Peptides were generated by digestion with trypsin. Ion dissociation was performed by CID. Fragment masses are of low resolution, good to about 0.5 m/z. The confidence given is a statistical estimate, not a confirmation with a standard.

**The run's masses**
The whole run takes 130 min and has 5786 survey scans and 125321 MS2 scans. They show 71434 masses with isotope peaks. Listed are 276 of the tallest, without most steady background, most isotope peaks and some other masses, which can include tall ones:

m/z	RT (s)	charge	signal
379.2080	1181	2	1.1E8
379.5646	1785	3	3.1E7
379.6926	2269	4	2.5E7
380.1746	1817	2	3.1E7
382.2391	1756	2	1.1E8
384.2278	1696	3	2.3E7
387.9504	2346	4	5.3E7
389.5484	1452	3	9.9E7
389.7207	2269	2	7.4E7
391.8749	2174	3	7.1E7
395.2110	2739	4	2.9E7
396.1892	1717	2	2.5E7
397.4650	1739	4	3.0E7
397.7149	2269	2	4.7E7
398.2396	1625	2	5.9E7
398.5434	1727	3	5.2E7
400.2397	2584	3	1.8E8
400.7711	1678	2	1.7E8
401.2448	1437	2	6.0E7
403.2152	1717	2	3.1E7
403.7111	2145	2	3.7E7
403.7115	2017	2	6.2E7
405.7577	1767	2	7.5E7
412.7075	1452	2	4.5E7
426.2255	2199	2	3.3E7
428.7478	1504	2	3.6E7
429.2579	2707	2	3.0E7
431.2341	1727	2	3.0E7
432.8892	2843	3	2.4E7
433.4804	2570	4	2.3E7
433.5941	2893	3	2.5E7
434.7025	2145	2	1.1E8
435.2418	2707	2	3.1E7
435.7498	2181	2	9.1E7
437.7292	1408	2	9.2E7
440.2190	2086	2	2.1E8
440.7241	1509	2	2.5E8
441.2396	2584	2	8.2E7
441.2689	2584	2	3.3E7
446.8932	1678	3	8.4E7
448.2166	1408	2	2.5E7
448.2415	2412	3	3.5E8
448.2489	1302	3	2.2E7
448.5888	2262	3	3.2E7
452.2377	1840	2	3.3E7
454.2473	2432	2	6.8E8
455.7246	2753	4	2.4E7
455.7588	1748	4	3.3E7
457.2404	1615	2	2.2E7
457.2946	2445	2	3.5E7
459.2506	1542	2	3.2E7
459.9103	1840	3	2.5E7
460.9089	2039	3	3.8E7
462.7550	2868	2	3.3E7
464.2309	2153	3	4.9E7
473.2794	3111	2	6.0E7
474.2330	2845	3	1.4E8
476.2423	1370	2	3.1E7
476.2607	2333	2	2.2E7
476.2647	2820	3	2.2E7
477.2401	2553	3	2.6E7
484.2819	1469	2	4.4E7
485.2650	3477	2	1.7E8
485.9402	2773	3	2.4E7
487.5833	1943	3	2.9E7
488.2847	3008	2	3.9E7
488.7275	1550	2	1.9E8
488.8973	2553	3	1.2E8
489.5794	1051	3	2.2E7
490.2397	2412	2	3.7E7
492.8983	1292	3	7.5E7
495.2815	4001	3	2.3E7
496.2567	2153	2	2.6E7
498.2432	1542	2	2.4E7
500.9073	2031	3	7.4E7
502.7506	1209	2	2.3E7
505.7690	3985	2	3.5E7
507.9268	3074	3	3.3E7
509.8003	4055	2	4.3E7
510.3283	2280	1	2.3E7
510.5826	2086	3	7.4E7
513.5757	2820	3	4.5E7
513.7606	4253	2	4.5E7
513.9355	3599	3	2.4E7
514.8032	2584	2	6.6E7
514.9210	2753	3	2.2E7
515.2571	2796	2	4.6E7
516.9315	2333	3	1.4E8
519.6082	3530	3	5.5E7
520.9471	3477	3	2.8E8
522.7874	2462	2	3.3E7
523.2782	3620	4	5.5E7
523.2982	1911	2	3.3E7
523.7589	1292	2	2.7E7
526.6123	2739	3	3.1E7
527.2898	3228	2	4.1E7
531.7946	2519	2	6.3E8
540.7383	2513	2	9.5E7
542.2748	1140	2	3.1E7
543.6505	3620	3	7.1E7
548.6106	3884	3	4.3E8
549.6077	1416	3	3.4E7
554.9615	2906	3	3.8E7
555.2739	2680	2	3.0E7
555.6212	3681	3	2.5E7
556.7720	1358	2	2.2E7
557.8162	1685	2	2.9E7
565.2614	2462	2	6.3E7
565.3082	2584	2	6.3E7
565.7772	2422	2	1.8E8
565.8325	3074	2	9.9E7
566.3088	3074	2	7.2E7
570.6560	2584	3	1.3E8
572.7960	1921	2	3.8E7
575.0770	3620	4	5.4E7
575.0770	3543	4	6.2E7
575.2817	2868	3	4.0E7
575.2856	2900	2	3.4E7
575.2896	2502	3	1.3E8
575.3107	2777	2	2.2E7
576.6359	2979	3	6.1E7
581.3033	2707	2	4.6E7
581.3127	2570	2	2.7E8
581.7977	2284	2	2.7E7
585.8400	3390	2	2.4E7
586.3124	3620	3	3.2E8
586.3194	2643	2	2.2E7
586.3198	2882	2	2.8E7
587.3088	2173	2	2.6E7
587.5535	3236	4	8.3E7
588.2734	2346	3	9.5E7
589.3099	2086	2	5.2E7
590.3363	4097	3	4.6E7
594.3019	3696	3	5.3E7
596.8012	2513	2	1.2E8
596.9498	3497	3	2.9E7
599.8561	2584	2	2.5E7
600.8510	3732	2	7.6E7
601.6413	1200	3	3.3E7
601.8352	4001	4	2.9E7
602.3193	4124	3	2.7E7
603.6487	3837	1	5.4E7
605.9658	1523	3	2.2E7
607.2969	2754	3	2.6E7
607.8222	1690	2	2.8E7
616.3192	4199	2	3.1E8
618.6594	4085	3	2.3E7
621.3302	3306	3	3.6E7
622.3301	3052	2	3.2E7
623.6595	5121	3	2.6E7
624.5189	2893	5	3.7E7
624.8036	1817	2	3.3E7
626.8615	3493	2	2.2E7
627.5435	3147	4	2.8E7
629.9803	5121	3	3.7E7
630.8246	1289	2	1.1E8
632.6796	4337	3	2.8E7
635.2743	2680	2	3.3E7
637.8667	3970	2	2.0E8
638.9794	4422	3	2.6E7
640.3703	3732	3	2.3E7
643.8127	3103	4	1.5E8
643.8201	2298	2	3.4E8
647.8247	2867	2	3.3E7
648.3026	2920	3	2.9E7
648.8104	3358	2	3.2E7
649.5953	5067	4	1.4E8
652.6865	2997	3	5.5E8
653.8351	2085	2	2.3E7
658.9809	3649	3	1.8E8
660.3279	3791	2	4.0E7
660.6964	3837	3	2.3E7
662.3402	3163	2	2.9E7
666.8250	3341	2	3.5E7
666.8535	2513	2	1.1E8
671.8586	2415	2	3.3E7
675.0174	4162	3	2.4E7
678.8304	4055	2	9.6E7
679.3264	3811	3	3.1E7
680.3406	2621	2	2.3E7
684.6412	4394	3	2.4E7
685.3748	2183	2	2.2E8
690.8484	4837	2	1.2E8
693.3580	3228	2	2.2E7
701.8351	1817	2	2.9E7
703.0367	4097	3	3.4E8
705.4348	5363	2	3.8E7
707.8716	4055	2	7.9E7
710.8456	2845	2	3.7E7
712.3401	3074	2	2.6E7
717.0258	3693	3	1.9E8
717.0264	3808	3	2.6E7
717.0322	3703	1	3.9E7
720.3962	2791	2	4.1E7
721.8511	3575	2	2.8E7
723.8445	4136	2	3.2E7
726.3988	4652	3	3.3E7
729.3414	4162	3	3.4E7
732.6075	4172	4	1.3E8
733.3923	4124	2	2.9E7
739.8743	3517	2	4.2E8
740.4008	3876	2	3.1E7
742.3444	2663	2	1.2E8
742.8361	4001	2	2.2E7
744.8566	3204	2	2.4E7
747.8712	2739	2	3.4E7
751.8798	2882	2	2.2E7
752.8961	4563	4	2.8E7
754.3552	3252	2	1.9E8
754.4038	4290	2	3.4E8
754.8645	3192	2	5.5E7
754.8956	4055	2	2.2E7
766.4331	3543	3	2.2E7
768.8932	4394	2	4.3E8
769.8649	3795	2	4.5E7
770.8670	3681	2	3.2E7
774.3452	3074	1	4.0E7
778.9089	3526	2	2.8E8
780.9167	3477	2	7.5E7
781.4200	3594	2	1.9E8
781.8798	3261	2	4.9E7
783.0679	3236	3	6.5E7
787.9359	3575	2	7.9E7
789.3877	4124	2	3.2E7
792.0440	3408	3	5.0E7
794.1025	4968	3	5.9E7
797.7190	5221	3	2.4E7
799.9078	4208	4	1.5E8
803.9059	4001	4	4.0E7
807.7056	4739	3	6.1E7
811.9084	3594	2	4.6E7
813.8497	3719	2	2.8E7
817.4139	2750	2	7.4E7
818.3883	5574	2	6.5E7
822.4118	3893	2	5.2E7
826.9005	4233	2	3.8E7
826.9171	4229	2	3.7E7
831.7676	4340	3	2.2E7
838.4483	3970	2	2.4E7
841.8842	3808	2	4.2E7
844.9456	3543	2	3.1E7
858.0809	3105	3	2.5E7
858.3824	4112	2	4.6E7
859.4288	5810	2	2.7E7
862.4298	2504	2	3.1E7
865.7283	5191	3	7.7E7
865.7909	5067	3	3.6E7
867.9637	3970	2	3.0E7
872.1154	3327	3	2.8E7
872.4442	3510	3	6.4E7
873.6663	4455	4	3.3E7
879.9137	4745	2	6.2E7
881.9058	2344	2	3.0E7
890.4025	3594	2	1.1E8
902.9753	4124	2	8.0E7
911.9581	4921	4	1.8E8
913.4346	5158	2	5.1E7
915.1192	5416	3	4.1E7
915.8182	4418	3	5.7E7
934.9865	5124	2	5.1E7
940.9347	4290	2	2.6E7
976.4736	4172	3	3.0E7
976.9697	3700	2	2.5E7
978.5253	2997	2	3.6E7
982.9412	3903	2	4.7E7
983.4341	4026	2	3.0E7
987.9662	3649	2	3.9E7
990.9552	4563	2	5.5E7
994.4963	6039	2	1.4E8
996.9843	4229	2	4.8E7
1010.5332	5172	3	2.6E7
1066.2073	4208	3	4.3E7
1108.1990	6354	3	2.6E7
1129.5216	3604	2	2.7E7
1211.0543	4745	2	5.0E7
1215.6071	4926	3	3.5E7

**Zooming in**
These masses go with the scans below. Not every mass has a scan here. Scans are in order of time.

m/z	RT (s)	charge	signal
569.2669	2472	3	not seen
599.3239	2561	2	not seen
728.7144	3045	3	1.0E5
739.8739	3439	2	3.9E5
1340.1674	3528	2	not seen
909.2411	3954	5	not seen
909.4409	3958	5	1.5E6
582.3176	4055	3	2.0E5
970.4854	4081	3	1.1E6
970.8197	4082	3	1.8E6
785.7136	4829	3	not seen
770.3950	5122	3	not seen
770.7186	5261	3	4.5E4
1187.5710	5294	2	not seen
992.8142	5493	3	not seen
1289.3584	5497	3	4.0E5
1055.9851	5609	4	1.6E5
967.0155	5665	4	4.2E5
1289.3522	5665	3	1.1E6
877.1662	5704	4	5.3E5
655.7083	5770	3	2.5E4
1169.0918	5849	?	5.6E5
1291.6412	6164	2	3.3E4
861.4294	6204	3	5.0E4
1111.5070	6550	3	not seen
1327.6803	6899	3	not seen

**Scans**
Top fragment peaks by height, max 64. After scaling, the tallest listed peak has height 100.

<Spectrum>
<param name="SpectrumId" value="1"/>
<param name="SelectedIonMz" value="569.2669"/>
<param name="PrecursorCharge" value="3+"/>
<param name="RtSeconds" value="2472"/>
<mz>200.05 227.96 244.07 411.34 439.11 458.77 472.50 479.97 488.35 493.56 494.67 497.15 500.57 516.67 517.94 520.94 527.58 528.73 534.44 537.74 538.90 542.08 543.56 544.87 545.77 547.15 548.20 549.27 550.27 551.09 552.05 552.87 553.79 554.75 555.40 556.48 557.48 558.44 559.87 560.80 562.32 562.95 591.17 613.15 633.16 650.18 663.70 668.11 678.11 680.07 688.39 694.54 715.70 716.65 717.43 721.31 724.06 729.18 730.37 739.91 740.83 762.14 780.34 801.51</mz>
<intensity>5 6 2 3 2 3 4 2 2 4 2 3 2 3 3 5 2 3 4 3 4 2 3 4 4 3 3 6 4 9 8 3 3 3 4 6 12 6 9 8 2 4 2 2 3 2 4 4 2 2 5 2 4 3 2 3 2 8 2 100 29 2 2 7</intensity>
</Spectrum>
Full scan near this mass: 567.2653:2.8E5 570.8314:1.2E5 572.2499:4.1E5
Identified fragments: 557.48: y10++, 739.91: y13++ +CYV
What it could be:
1) NICYVITHGDAKDQE (confidence 95%)

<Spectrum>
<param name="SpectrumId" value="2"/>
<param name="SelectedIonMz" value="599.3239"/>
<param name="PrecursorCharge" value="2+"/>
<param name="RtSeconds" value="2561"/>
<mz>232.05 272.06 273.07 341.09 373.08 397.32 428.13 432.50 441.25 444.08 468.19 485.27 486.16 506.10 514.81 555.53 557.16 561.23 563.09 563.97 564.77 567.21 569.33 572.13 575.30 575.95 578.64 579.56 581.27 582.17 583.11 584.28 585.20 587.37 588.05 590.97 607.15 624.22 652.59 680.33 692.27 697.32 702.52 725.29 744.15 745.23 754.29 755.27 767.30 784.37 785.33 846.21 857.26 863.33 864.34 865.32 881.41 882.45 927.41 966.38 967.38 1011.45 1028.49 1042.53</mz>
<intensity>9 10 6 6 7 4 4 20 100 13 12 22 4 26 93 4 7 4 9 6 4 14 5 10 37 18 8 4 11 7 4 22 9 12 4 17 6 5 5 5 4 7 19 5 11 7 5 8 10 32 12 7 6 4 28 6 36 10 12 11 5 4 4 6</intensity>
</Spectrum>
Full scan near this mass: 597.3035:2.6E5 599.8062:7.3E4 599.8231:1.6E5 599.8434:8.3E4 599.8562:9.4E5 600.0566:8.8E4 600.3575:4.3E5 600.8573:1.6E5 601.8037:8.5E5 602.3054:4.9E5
Identified fragments: 232.05: y2 +GR, 444.08: y4 +PD, 607.15: y5 +Y, 744.15: y6 +H, 857.26: y7 +L, 341.09: b3 +NLL, 754.29: b6 +LHY, 966.38: b8 +PD, 967.38: b8 iso1
What it could be:
1) NLLLHYPDGR (confidence 90%)

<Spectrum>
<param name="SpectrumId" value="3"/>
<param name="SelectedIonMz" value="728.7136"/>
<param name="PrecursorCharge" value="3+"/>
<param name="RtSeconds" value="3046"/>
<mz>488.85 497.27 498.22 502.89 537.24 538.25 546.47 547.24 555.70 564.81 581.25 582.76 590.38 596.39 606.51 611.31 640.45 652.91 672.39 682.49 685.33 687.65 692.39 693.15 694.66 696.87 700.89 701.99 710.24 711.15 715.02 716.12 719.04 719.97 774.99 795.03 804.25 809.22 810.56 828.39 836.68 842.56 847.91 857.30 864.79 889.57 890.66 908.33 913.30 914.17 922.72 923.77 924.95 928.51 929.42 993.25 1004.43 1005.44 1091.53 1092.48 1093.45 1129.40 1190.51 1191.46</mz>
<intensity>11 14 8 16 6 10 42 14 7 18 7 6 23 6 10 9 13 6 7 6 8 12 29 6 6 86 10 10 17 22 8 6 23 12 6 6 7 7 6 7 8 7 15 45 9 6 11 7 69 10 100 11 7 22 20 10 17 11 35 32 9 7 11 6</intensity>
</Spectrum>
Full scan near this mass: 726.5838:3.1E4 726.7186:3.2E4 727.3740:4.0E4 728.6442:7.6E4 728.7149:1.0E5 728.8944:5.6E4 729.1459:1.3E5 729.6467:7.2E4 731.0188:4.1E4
Identified fragments: nothing assigned
What it could be: no peptide assigned

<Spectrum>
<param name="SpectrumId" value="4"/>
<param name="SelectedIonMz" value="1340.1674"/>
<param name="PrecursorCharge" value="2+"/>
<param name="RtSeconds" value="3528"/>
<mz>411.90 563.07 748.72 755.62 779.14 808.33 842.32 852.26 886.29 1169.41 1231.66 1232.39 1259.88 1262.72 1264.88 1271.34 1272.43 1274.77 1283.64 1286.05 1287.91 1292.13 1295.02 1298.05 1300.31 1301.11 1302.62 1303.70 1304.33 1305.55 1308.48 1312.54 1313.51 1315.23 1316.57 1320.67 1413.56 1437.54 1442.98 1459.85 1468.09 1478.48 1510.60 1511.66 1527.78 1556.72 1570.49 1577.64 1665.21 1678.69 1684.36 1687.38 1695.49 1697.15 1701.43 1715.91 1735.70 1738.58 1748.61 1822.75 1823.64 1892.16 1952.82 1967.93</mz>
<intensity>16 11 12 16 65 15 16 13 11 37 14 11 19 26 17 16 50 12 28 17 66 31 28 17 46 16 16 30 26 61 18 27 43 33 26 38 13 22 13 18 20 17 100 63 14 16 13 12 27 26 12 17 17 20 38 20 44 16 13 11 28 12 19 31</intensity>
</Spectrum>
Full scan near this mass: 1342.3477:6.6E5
Identified fragments: 886.29: y8, 1316.57: y12, 1413.56: y13 +P, 1510.60: y14 +P, 1735.70: y16 +PQ, 1822.75: y17 +S, 1169.41: y11 or b10, 1511.66: y14 iso1
What it could be:
1) (+42.01)-TEKEVVESPQPPFPGETPQSGLQR (confidence 90%)

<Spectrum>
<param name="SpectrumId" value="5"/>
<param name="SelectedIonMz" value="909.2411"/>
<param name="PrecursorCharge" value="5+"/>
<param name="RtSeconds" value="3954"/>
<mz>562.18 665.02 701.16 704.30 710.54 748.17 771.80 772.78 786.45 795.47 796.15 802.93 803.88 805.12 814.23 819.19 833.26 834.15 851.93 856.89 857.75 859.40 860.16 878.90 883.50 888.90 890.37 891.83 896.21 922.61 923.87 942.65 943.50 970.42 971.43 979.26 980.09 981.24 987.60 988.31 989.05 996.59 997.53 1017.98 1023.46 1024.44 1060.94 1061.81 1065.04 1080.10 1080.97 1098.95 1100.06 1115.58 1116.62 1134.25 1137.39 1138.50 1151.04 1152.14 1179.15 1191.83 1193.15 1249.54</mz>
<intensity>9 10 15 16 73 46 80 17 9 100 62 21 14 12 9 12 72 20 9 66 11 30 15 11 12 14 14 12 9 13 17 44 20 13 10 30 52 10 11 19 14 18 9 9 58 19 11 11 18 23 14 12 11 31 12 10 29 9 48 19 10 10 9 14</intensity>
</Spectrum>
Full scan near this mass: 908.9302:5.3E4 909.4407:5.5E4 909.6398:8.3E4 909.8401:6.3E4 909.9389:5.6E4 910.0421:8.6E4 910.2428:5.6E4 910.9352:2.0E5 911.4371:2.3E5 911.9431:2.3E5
Identified fragments: 562.18: y5, 704.30: y7 +AA, 970.42: y9 +HE, 859.40: y15++, 1023.46: y18++ +AQE, 1115.58: y20++ +AL, 1151.04: y21++ +A, 996.59: b17++, 1065.04: b18++ +H, 771.80: b20+++ +IA, 856.89: b23+++ +ALA, 942.65: b25+++ +QE, 833.26: y8 or b22+++, 971.43: y9 iso1
What it could be:
1) RHEAFESDLAAHQDRVEHIAALAQELNELDYHEAASVNSR (confidence 99%)

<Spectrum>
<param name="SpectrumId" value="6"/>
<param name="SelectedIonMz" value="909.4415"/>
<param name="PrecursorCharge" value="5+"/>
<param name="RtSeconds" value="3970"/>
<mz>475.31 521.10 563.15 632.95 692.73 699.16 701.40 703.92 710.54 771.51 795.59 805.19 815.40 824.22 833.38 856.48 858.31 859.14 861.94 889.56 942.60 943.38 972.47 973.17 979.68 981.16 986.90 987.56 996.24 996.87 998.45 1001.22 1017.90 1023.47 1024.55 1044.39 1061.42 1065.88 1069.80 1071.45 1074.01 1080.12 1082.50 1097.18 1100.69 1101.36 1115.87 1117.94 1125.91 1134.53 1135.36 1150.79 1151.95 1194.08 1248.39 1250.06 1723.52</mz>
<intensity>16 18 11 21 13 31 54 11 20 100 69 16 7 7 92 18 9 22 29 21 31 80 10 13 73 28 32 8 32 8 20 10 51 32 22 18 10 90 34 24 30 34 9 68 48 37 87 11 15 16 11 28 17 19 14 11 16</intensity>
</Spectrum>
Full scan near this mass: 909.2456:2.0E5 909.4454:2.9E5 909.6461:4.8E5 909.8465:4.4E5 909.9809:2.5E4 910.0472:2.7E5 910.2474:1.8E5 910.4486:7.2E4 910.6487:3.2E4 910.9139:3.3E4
Identified fragments: 475.31: y4, 833.38: y8, 1248.39: y11 +DYH, 1023.47: y18++, 1080.12: y19++ +L, 1115.87: y20++ +A, 1017.90: y27+++, 972.47: b8, 996.87: b17++, 795.59: b21+++, 942.60: b25+++, 1061.42: b28+++ +LNE, 815.40: y8-H2O
What it could be:
1) RHEAFESDLAAHQDRVEHIAALAQELNELDYHEAASVNSR at M+1 (confidence 30%)
2) RHEAFESDLAAHQ(+0.98)DRVEHIAALAQELNELDYHEAASVNSR (confidence 5%)

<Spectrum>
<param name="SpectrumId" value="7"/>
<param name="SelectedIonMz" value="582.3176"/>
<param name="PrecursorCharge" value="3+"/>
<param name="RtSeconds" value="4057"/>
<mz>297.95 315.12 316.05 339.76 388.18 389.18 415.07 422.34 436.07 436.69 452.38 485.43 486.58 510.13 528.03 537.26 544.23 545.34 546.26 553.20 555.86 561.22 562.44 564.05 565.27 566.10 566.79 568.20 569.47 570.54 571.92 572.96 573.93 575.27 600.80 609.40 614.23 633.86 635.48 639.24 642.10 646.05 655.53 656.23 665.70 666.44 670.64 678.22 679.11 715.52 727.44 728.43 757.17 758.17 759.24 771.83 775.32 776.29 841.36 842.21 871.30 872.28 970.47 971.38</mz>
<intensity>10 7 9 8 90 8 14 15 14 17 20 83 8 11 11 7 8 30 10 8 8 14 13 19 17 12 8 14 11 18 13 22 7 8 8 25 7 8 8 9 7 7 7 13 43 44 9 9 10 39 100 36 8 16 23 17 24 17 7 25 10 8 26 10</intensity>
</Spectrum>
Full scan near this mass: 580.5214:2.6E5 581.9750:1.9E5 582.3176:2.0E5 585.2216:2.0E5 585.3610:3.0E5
Identified fragments: 678.22: y6, 339.76: y6++, 775.32: y7 +P, 388.18: y7++, 452.38: y8++ +K, 545.34: y9++ +W, 609.40: y10++ +Q, 665.70: y11++ +L, 715.52: y12++ +V, 771.83: y13++ +L, 316.05: b3 +N(+0.98)SL, 415.07: b4 +V, 528.03: b5 +L, 656.23: b6 +Q, 842.21: b7 +W, 970.47: b8 +K, 485.43: b8++, 297.95: b3-H2O, 510.13: b5-H2O, 639.24: b6-NH3, 971.38: b8 iso1
What it could be:
1) N(+0.98)SLVLQWKPPVYSGR (confidence 98%)

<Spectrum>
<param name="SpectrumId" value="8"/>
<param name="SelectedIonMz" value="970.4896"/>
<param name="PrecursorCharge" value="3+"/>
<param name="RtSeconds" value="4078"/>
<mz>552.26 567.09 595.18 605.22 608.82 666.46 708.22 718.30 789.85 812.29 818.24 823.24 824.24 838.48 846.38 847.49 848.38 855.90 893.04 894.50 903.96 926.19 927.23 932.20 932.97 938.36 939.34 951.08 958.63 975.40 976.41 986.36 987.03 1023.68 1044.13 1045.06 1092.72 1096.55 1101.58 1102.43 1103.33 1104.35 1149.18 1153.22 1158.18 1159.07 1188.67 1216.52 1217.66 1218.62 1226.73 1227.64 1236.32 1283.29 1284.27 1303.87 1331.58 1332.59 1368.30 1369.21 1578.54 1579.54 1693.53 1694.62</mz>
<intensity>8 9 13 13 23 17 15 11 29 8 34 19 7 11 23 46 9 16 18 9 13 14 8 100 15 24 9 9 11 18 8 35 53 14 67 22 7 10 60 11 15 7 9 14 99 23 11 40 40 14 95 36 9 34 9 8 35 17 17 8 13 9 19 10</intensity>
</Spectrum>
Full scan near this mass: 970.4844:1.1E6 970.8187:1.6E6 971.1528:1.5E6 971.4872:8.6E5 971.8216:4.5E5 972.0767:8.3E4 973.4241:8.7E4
Identified fragments: 605.22: y5, 718.30: y6 +L, 846.38: y7 +Q, 975.40: y8 +E, 552.26: y9++ +K, 1216.52: y10 +L, 608.82: y10++, 1331.58: y11 +D, 666.46: y11++, 894.50: y15++, 951.08: y16++ +L, 986.36: y17++ +A, 1044.13: y18++ +D, 1101.58: y19++ +D, 1158.18: y20++ +L, 1226.73: y21++ +H, 818.24: y21+++, 1283.29: y22++ +L, 855.90: y22+++, 932.20: y24+++ +TQ, 595.18: b5, 708.22: b6 +L, 823.24: b7 +D, 938.36: b8 +D, 1578.54: b14, 789.85: b14++, 1693.53: b15 +D, 847.49: b15++, 903.96: b16++ +L, 1096.55: b19++ +KEQ, 1153.22: b20++ +L, 1188.67: b21++ +A, 1303.87: b23++ +MV, 1368.30: b24++ +E, 1092.72: y19-H2O++, 1149.18: y20-H2O++, 1217.66: y21-H2O++, 838.48: b15-H2O++, 824.24: b7 iso1, 939.34: b8 iso1, 976.41: y8 iso1, 1332.59: y11 iso1, 1579.54: b14 iso1, 1694.62: b15 iso1
What it could be:
1) DTQLHLDDALRGQDDLKEQLAMVER (confidence 50%)
2) DTQLHLDDAIRGQDDLKEQLAMVER (confidence 50%)

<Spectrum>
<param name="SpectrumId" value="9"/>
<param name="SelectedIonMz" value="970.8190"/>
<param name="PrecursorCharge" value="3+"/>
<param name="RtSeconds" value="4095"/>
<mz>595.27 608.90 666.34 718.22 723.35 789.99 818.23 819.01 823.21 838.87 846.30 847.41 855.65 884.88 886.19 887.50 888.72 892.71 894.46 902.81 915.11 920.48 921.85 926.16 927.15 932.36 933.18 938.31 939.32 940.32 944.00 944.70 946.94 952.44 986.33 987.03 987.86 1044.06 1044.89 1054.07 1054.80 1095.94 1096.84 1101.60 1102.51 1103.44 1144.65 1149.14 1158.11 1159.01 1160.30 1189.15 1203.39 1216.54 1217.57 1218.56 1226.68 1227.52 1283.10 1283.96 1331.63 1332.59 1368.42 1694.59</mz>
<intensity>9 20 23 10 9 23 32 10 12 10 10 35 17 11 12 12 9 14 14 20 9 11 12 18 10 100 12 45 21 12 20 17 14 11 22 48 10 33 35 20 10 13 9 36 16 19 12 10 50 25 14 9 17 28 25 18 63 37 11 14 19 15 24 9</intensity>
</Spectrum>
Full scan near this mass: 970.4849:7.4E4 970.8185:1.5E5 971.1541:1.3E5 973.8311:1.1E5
Identified fragments: 718.22: y6, 846.30: y7 +Q, 1103.44: y9 +KE, 1216.54: y10 +L, 608.90: y10++, 1331.63: y11 +D, 666.34: y11++, 894.46: y15++, 986.33: y17++ +AL, 1044.06: y18++ +D, 1101.60: y19++ +D, 1158.11: y20++ +L, 1226.68: y21++ +H, 818.23: y21+++, 1283.10: y22++ +L, 932.36: y24+++ +TQ, 595.27: b5, 823.21: b7 +LD, 938.31: b8 +D, 789.99: b14++, 847.41: b15++ +D, 1368.42: b24++, 939.32: b8 iso1, 1217.57: y10 iso1, 1332.59: y11 iso1
What it could be:
1) DTQLHLDDALRGQDDLKEQLAMVER at M+1 (confidence 90%)

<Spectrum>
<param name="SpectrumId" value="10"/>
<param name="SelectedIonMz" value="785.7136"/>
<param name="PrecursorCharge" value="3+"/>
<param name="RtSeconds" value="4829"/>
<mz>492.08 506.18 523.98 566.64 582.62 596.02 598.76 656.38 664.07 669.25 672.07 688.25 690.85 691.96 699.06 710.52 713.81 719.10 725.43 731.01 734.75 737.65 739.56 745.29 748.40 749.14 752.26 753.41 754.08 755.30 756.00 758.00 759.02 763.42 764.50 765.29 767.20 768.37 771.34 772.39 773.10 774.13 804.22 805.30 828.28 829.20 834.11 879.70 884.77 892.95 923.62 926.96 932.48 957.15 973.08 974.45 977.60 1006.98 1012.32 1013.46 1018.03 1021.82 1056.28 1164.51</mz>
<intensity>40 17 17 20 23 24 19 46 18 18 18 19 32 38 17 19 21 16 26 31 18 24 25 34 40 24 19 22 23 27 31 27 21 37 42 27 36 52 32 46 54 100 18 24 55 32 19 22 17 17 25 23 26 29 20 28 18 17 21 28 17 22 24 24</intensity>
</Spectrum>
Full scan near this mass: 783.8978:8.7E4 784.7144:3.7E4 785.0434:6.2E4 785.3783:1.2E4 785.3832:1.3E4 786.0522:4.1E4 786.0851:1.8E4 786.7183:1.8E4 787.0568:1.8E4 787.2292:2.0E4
Identified fragments: nothing assigned
What it could be: unknown

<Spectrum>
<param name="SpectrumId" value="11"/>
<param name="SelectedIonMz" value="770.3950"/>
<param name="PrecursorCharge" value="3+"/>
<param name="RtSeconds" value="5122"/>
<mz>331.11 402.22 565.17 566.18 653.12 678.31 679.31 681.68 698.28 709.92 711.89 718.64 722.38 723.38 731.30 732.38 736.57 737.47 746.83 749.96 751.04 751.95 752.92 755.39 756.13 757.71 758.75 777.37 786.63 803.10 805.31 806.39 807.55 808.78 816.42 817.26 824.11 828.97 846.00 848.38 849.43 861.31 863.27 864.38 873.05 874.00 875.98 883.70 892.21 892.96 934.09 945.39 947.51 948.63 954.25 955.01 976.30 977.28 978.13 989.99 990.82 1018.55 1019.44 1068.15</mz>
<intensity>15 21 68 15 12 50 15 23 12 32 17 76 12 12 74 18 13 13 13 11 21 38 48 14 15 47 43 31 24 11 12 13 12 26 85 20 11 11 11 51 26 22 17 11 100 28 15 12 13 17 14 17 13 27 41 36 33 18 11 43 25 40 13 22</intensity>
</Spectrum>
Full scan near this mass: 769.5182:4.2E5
Identified fragments: 331.11: y3 +GVR, 402.22: y4 +A, 565.17: y5 +Y, 678.31: y6 +I, 777.37: y7 +V, 848.38: y8 +A, 947.51: y9 +V, 863.27: b8, 976.30: b9 +I, 681.68: b12++ +EEQ, 731.30: b13++ +V, 816.42: b15++ +AV, 873.05: b16++ +I, 954.25: b17++ +Y, 989.99: b18++ +A, 1018.55: b19++ +G, 1068.15: b20++ +V, 722.38: b13-H2O++, 757.71: b14-H2O++, 945.39: b17-H2O++, 566.18: y5 iso1, 679.31: y6 iso1, 849.43: y8 iso1, 864.38: b8 iso1, 977.28: b9 iso1
What it could be:
1) QGQYSPMAIEEQVAVIYAGVR (confidence 99%)

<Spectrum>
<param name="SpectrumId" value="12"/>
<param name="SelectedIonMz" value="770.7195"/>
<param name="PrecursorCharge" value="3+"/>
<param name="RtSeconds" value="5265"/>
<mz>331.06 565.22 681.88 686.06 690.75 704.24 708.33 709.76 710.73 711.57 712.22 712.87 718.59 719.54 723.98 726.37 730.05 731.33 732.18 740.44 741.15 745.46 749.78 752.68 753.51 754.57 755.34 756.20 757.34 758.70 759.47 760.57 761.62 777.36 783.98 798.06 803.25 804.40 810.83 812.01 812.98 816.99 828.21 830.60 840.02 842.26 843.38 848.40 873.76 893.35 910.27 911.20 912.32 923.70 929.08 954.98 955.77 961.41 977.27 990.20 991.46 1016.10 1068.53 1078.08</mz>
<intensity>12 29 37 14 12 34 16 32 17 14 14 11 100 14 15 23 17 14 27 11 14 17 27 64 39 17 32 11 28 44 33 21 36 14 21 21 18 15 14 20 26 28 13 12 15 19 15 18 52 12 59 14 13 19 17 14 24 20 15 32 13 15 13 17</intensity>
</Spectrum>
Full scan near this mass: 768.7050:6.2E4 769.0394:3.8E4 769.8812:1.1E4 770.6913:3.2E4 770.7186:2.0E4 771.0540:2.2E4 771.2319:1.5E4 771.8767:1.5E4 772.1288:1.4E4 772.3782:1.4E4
Identified fragments: 331.06: y3 +GVR, 777.36: y7, 848.40: y8 +A, 723.98: y13++, 816.99: b15++, 954.98: b17++ +IY, 1068.53: b20++ +AGV, 565.22: y5 or b5, 873.76: y16++ or b16++
What it could be:
1) QGQ(+0.98)YSPMAIEEQVAVIYAGVR (confidence 35%)
2) Q(+0.98)GQYSPMAIEEQVAVIYAGVR (confidence 30%)

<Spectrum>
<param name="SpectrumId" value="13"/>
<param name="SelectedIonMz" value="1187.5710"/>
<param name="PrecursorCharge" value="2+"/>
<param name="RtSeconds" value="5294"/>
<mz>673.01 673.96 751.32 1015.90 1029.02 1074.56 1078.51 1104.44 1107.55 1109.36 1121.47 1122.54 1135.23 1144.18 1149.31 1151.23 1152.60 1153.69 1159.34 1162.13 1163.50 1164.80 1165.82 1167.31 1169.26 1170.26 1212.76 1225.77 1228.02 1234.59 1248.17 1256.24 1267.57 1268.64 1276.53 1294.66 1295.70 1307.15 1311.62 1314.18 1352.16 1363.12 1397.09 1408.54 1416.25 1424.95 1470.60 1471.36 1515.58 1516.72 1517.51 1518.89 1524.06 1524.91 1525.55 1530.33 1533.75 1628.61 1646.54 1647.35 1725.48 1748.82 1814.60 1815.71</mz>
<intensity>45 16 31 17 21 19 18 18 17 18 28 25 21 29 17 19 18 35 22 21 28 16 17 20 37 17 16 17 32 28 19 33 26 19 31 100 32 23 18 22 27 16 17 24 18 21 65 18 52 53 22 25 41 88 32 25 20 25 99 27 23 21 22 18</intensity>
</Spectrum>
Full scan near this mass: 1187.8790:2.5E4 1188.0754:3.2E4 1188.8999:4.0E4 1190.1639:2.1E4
Identified fragments: nothing assigned
What it could be: unknown

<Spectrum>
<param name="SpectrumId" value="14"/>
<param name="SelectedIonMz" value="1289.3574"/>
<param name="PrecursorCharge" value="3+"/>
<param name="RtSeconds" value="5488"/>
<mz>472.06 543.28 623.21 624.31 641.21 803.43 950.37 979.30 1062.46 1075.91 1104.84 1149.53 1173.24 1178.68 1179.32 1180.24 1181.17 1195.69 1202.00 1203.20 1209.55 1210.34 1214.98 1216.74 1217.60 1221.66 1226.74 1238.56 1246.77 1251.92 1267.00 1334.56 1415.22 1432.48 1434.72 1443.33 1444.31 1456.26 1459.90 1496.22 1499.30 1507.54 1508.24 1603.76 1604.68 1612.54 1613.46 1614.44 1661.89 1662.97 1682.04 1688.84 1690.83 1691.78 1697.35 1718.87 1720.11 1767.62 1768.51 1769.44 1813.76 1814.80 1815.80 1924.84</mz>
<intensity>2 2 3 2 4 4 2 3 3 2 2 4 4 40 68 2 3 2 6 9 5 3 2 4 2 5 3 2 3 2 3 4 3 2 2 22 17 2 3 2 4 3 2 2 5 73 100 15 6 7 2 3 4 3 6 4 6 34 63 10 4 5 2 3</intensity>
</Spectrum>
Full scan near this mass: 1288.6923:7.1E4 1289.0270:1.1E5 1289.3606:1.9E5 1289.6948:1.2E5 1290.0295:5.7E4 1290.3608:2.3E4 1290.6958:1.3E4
Identified fragments: 543.28: y5, 950.37: y8 +EN(+0.98)Y, 1221.66: y11 +ASL, 1334.56: y12 +I, 1603.76: y15 +GLV, 1718.87: y16 +N(+0.98), 1508.24: y27++, 1613.46: y29++ +PL, 1720.11: y32++ +GGV, 1768.51: y33++ +P, 1179.32: y33+++, 1203.20: y34+++ +A, 641.21: b8, 803.43: y7-H2O, 623.21: b8-H2O, 1690.83: b17-H2O
What it could be:
1) TSAAPGGVPLQPQDLEFTKLPN(+0.98)GLVIASLEN(+0.98)YAPLSR (confidence 65%)

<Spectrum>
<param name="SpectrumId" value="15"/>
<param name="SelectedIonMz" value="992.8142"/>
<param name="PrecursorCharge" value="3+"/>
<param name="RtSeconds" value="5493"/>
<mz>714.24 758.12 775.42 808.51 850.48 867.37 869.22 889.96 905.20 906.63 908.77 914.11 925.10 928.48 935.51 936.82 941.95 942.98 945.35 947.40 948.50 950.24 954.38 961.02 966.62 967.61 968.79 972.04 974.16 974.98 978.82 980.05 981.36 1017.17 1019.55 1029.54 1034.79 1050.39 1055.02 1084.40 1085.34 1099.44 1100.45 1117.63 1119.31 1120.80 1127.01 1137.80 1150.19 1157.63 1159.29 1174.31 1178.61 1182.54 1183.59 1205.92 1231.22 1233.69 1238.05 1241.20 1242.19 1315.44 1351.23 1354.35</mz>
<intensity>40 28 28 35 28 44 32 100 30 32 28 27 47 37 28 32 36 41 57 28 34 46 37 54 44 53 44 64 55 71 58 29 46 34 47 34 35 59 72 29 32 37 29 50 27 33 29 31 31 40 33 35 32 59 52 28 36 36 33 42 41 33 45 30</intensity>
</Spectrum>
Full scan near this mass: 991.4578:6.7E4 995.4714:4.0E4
Identified fragments: 1084.40: y10, 1241.20: y21++, 1354.35: y23++ +PE, 1119.31: b9, 775.42: b12++ +WED, 947.40: b15++ +DLN(+0.98), 1351.23: b23++
What it could be:
1) LRPEDMFETWEDDLN(+0.98)GIHIVAFAEK (confidence 85%)

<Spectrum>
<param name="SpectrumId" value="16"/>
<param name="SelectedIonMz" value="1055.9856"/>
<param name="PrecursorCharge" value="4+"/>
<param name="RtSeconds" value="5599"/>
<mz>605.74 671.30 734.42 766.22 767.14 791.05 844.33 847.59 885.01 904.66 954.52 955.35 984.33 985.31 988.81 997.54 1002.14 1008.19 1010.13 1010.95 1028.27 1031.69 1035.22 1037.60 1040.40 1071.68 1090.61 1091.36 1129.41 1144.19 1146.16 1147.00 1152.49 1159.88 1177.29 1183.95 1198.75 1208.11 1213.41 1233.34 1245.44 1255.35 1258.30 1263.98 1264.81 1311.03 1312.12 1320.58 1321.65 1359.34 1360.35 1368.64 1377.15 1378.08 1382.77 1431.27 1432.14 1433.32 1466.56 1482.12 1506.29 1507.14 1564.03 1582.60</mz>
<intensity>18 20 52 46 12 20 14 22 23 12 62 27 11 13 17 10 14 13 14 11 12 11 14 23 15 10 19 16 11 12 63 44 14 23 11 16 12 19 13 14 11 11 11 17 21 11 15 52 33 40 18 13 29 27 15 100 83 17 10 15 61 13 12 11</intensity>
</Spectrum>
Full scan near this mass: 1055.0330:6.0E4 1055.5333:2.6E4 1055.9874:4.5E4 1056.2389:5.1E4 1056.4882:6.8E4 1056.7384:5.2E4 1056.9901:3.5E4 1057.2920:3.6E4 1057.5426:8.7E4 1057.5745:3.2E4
Identified fragments: 766.22: y7, 605.74: y11++, 734.42: y13++ +KE, 671.30: b11++, 1208.11: b19++, 1264.81: b20++ +L, 1506.29: b24++, 1359.34: b34+++, 1368.64: b22-H2O++, 791.05: y14++ or b13-H2O++, 1312.12: y22++ or b21-H2O++, 767.14: y7 iso1
What it could be:
1) YWTYHGSFTTPPC(+57.02)EEC(+57.02)IVWLLLKEPM(+15.99)TVSSDQMAK (confidence 75%)
2) YWTYHGSFTTPPC(+57.02)EEC(+57.02)IVWLLLKEP(+15.99)MTVSSDQMAK (confidence 15%)

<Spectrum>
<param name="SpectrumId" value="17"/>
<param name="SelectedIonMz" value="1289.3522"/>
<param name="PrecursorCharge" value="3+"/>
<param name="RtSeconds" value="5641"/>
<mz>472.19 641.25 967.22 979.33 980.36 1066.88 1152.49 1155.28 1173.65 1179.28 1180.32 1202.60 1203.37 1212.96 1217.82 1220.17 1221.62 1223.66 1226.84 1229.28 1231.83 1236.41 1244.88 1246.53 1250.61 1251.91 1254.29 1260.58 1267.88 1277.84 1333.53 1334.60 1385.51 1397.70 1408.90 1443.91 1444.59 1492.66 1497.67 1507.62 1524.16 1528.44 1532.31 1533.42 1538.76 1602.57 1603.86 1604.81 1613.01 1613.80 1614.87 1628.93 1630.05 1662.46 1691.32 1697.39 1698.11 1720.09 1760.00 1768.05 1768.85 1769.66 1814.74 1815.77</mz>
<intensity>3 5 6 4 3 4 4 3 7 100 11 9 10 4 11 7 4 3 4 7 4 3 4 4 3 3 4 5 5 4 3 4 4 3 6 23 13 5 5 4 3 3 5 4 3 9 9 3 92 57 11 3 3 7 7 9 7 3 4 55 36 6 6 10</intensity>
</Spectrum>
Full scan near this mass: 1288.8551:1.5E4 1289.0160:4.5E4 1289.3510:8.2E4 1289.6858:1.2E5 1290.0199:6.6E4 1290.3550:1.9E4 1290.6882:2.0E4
Identified fragments: 472.19: y4, 1333.53: y12, 1602.57: y15 +GLV, 1814.74: y17 +PN(+0.98), 1152.49: y21++, 1443.91: y26++, 1507.62: y27++ +Q, 1613.01: y29++ +PL, 1662.46: y30++ +V, 1768.05: y33++ +PGG, 1179.28: y33+++, 1202.60: y34+++ +A, 641.25: b8, 979.33: b11 +PLQ, 1697.39: b33++, 1203.37: y11-NH3, 1603.86: y29-H2O++, 980.36: b11 iso1
What it could be:
1) TSAAPGGVPLQPQDLEFTKLPN(+0.98)GLVIASLENYAPLSR at M+1 (confidence 90%)

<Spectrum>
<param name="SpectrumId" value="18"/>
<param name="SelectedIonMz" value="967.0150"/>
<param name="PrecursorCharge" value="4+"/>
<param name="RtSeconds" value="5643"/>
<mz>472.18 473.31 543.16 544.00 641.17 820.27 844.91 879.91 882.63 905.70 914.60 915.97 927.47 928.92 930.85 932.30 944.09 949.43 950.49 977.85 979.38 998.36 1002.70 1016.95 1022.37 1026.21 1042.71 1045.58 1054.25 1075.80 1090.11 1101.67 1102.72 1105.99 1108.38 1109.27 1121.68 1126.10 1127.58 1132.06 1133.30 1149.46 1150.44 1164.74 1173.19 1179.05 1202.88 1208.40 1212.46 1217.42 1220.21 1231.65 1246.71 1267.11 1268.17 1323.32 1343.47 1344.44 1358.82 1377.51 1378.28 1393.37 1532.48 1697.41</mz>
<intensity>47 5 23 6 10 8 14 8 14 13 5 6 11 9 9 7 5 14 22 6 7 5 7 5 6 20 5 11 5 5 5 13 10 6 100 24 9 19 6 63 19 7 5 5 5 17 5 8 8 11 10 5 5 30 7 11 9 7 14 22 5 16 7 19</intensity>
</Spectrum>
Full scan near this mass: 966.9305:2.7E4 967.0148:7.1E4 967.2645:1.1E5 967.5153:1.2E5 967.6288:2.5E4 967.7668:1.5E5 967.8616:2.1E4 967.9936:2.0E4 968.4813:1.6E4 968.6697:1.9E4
Identified fragments: 472.18: y4, 543.16: y5 +A, 820.27: y7 +NY, 949.43: y8 +E, 1149.46: y10 +SL, 1179.05: y33+++, 641.17: b8, 979.38: b11 +PLQ, 905.70: b18++, 1026.21: b20++ +KL, 1132.06: b22++ +PN(+0.98), 1267.11: b25++ +GLV, 1323.32: b26++ +I, 1358.82: b27++ +A, 1697.41: b33++, 932.30: y8-NH3, 1016.95: b20-H2O++, 1393.37: b28-H2O++, 1108.38: y30+++ or b32+++, 1217.42: y22++ or b24++, 473.31: y4 iso1, 544.00: y5 iso1, 1150.44: y10 iso1
What it could be:
1) TSAAPGGVPLQPQDLEFTKLPN(+0.98)GLVIASLENYAPLSR (confidence 80%)
2) TSAAPGGVPLQPQ(+0.98)DLEFTKLPNGLVIASLENYAPLSR (confidence 5%)

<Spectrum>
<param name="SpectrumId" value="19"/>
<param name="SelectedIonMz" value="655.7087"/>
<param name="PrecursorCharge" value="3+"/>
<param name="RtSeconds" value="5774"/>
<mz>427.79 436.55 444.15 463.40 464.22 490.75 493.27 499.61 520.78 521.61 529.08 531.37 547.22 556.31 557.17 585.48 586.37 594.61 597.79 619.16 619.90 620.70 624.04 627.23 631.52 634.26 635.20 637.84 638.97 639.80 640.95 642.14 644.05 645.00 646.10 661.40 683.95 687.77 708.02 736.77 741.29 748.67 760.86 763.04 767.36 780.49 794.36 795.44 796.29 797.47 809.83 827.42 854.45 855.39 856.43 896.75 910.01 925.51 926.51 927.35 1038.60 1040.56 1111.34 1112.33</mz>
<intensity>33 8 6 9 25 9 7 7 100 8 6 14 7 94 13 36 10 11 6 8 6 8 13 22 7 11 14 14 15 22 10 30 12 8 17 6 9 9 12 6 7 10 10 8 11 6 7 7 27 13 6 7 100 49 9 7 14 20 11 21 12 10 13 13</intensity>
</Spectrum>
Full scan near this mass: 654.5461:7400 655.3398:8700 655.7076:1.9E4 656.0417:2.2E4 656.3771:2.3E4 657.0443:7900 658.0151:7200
Identified fragments: 531.37: y5, 854.45: y8 +PLI, 427.79: y8++, 925.51: y9 +A, 463.40: y9++, 1038.60: y10 +L, 585.48: y11++ +M, 796.29: b7, 927.35: b8 +M, 1040.56: b9 +L, 520.78: b9++, 556.31: b10++ +A, 661.40: b12++ +PL, 910.01: b17++, 547.22: b10-H2O++, 797.47: b7 iso1, 855.39: y8 iso1
What it could be:
1) IN(+0.98)QDPQVMLAPLISIALK (confidence 45%)
2) INQDPQ(+0.98)VMLAPLISIALK (confidence 30%)
3) INQ(+0.98)DPQVMLAPLISIALK (confidence 25%)

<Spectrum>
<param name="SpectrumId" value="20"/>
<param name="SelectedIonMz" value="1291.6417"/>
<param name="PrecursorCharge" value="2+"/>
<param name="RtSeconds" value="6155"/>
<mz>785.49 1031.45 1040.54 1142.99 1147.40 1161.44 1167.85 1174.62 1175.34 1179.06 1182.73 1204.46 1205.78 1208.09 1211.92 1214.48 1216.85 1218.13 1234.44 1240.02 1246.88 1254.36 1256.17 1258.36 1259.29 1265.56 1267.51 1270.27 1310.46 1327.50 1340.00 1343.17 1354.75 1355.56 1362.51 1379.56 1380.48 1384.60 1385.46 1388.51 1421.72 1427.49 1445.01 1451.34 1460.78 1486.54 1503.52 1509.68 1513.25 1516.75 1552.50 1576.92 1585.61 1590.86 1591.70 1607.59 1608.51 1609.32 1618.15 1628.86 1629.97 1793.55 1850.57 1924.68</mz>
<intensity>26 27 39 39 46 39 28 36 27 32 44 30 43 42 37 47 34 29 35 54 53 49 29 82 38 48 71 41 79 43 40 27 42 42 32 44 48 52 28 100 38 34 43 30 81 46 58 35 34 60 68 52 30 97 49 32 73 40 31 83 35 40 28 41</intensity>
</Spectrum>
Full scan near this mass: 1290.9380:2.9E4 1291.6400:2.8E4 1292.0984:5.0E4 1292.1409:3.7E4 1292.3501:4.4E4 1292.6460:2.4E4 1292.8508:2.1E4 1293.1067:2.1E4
Identified fragments: 1031.45: y9, 1265.56: y11 +SF, 1379.56: y12 +N, 1607.59: y14 +DI, 1924.68: y16 +MW
What it could be:
1) IFVQGIMWDINSFDQWGVELGK (confidence 90%)

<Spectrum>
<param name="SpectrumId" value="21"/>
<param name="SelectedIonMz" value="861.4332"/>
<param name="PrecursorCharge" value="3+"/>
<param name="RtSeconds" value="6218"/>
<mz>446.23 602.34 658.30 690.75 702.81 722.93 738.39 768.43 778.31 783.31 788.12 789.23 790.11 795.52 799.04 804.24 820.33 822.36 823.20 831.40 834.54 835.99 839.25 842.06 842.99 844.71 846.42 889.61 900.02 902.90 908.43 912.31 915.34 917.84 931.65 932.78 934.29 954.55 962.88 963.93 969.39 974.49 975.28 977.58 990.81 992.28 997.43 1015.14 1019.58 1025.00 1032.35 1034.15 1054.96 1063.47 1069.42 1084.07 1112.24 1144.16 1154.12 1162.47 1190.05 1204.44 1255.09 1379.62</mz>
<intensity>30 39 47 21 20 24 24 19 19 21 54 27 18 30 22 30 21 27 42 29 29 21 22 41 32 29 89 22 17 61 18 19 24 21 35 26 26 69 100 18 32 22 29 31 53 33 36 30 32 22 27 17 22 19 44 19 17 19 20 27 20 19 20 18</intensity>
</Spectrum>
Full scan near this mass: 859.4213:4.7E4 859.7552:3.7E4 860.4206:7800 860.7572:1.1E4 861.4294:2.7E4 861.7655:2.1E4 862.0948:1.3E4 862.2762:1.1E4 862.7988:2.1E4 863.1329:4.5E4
Identified fragments: 446.23: y4, 602.34: y6 +GV, 788.12: y7 +W, 1379.62: y12, 690.75: y12++, 804.24: y14++ +DI, 962.88: y16++ +MW, 1112.24: y19++ +QGI, 658.30: b6, 975.28: b8 +MW, 702.81: b12++, 990.81: b16++, 1069.42: b18++ +GV, 1190.05: b20++ +EL, 1019.58: y17++ or b17++, 789.23: y7 iso1
What it could be:
1) IFVQGIMWDINSFDQWGVELGK (confidence 90%)

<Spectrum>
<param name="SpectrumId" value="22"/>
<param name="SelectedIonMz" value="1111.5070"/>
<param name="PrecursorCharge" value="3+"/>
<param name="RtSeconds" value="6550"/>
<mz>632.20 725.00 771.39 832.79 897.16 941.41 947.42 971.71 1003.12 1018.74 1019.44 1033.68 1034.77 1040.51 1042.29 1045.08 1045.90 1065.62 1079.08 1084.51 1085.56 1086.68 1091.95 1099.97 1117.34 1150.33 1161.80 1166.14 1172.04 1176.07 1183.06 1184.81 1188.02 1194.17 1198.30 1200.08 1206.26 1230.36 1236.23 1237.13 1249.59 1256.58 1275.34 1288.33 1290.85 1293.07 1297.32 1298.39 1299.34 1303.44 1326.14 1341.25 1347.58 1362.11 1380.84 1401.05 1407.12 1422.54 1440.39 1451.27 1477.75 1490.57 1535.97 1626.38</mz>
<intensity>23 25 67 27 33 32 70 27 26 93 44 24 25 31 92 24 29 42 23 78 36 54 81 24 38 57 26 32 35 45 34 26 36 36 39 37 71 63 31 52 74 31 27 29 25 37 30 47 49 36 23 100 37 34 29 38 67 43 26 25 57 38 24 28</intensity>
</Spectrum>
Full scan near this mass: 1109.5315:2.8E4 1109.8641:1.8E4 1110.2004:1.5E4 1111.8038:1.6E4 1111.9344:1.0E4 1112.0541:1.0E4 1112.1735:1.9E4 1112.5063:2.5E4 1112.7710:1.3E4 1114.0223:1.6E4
Identified fragments: 632.20: y6, 947.42: y8 +WE, 1206.26: y10 +QM, 1440.39: y12 +AY, 1018.74: y18++, 1091.95: y19++ +F, 1003.12: b11, 1150.33: b12 +F, 1297.32: b13 +F, 897.16: b18++, 1451.27: b27++, 1535.97: b29++ +AV, 1477.75: b28-H2O++
What it could be:
1) LCGGDDDAAGQFFPEAAQVAYQMWELSAVSR (confidence 60%)

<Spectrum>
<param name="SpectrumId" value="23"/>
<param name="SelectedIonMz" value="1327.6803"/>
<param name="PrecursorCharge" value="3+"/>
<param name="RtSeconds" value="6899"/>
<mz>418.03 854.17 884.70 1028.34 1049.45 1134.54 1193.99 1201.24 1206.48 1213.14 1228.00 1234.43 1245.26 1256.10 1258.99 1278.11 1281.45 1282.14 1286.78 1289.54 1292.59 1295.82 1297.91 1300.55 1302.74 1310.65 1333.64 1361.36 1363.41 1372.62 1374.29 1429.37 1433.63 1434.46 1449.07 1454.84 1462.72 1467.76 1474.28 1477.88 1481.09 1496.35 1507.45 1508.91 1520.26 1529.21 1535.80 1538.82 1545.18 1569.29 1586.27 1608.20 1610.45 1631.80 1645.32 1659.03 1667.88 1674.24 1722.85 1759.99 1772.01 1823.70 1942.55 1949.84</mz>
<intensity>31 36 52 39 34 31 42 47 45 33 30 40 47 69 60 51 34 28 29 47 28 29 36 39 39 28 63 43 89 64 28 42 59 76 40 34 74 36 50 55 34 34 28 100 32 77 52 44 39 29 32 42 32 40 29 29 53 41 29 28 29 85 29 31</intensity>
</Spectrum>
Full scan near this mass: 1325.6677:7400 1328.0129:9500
Identified fragments: 884.70: y17++, 1028.34: y20++ +STV, 1134.54: y22++ +IV, 1529.21: y29++, 1610.45: y30++ +Y, 1759.99: y33++ +NAN, 1256.10: b23++
What it could be:
1) VFQSNANYAENFIQSIVSTVEPALRQEATLVVGGDGR at M+1 (confidence 20%)
2) VFQSNANYAENFIQSIVSTVEPALRQ(+0.98)EATLVVGGDGR (confidence 10%)
3) VFQSNANYAEN(+0.98)FIQSIVSTVEPALRQEATLVVGGDGR (confidence 10%)

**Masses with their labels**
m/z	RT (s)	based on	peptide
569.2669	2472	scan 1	NICYVITHGDAKDQE
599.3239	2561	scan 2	NLLLHYPDGR
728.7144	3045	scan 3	no label
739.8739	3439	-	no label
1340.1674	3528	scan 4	(+42.01)-TEKEVVESPQPPFPGETPQSGLQR
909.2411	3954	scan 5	RHEAFESDLAAHQDRVEHIAALAQELNELDYHEAASVNSR
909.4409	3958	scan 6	RHEAFESDLAAHQDRVEHIAALAQELNELDYHEAASVNSR at M+1 (only a guess)
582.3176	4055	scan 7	N(+0.98)SLVLQWKPPVYSGR
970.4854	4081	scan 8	DTQLHLDDALRGQDDLKEQLAMVER (I or L uncertain)
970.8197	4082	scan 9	DTQLHLDDALRGQDDLKEQLAMVER at M+1
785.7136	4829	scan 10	no label
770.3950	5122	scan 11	QGQYSPMAIEEQVAVIYAGVR
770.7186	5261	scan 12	QGQ(+0.98)YSPMAIEEQVAVIYAGVR (only a guess)
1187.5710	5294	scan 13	no label
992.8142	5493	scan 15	LRPEDMFETWEDDLN(+0.98)GIHIVAFAEK
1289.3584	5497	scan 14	TSAAPGGVPLQPQDLEFTKLPN(+0.98)GLVIASLEN(+0.98)YAPLSR (uncertain)
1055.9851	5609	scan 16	YWTYHGSFTTPPC(+57.02)EEC(+57.02)IVWLLLKEPM(+15.99)TVSSDQMAK (site uncertain)
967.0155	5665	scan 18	TSAAPGGVPLQPQDLEFTKLPN(+0.98)GLVIASLENYAPLSR (site uncertain)
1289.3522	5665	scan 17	TSAAPGGVPLQPQDLEFTKLPN(+0.98)GLVIASLENYAPLSR at M+1
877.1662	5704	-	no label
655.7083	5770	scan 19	IN(+0.98)QDPQVMLAPLISIALK (site uncertain)
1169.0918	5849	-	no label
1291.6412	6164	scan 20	IFVQGIMWDINSFDQWGVELGK
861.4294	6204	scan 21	IFVQGIMWDINSFDQWGVELGK
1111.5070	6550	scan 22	LCGGDDDAAGQFFPEAAQVAYQMWELSAVSR (uncertain)
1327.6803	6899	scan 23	VFQSNANYAENFIQSIVSTVEPALRQEATLVVGGDGR at M+1 (only a guess)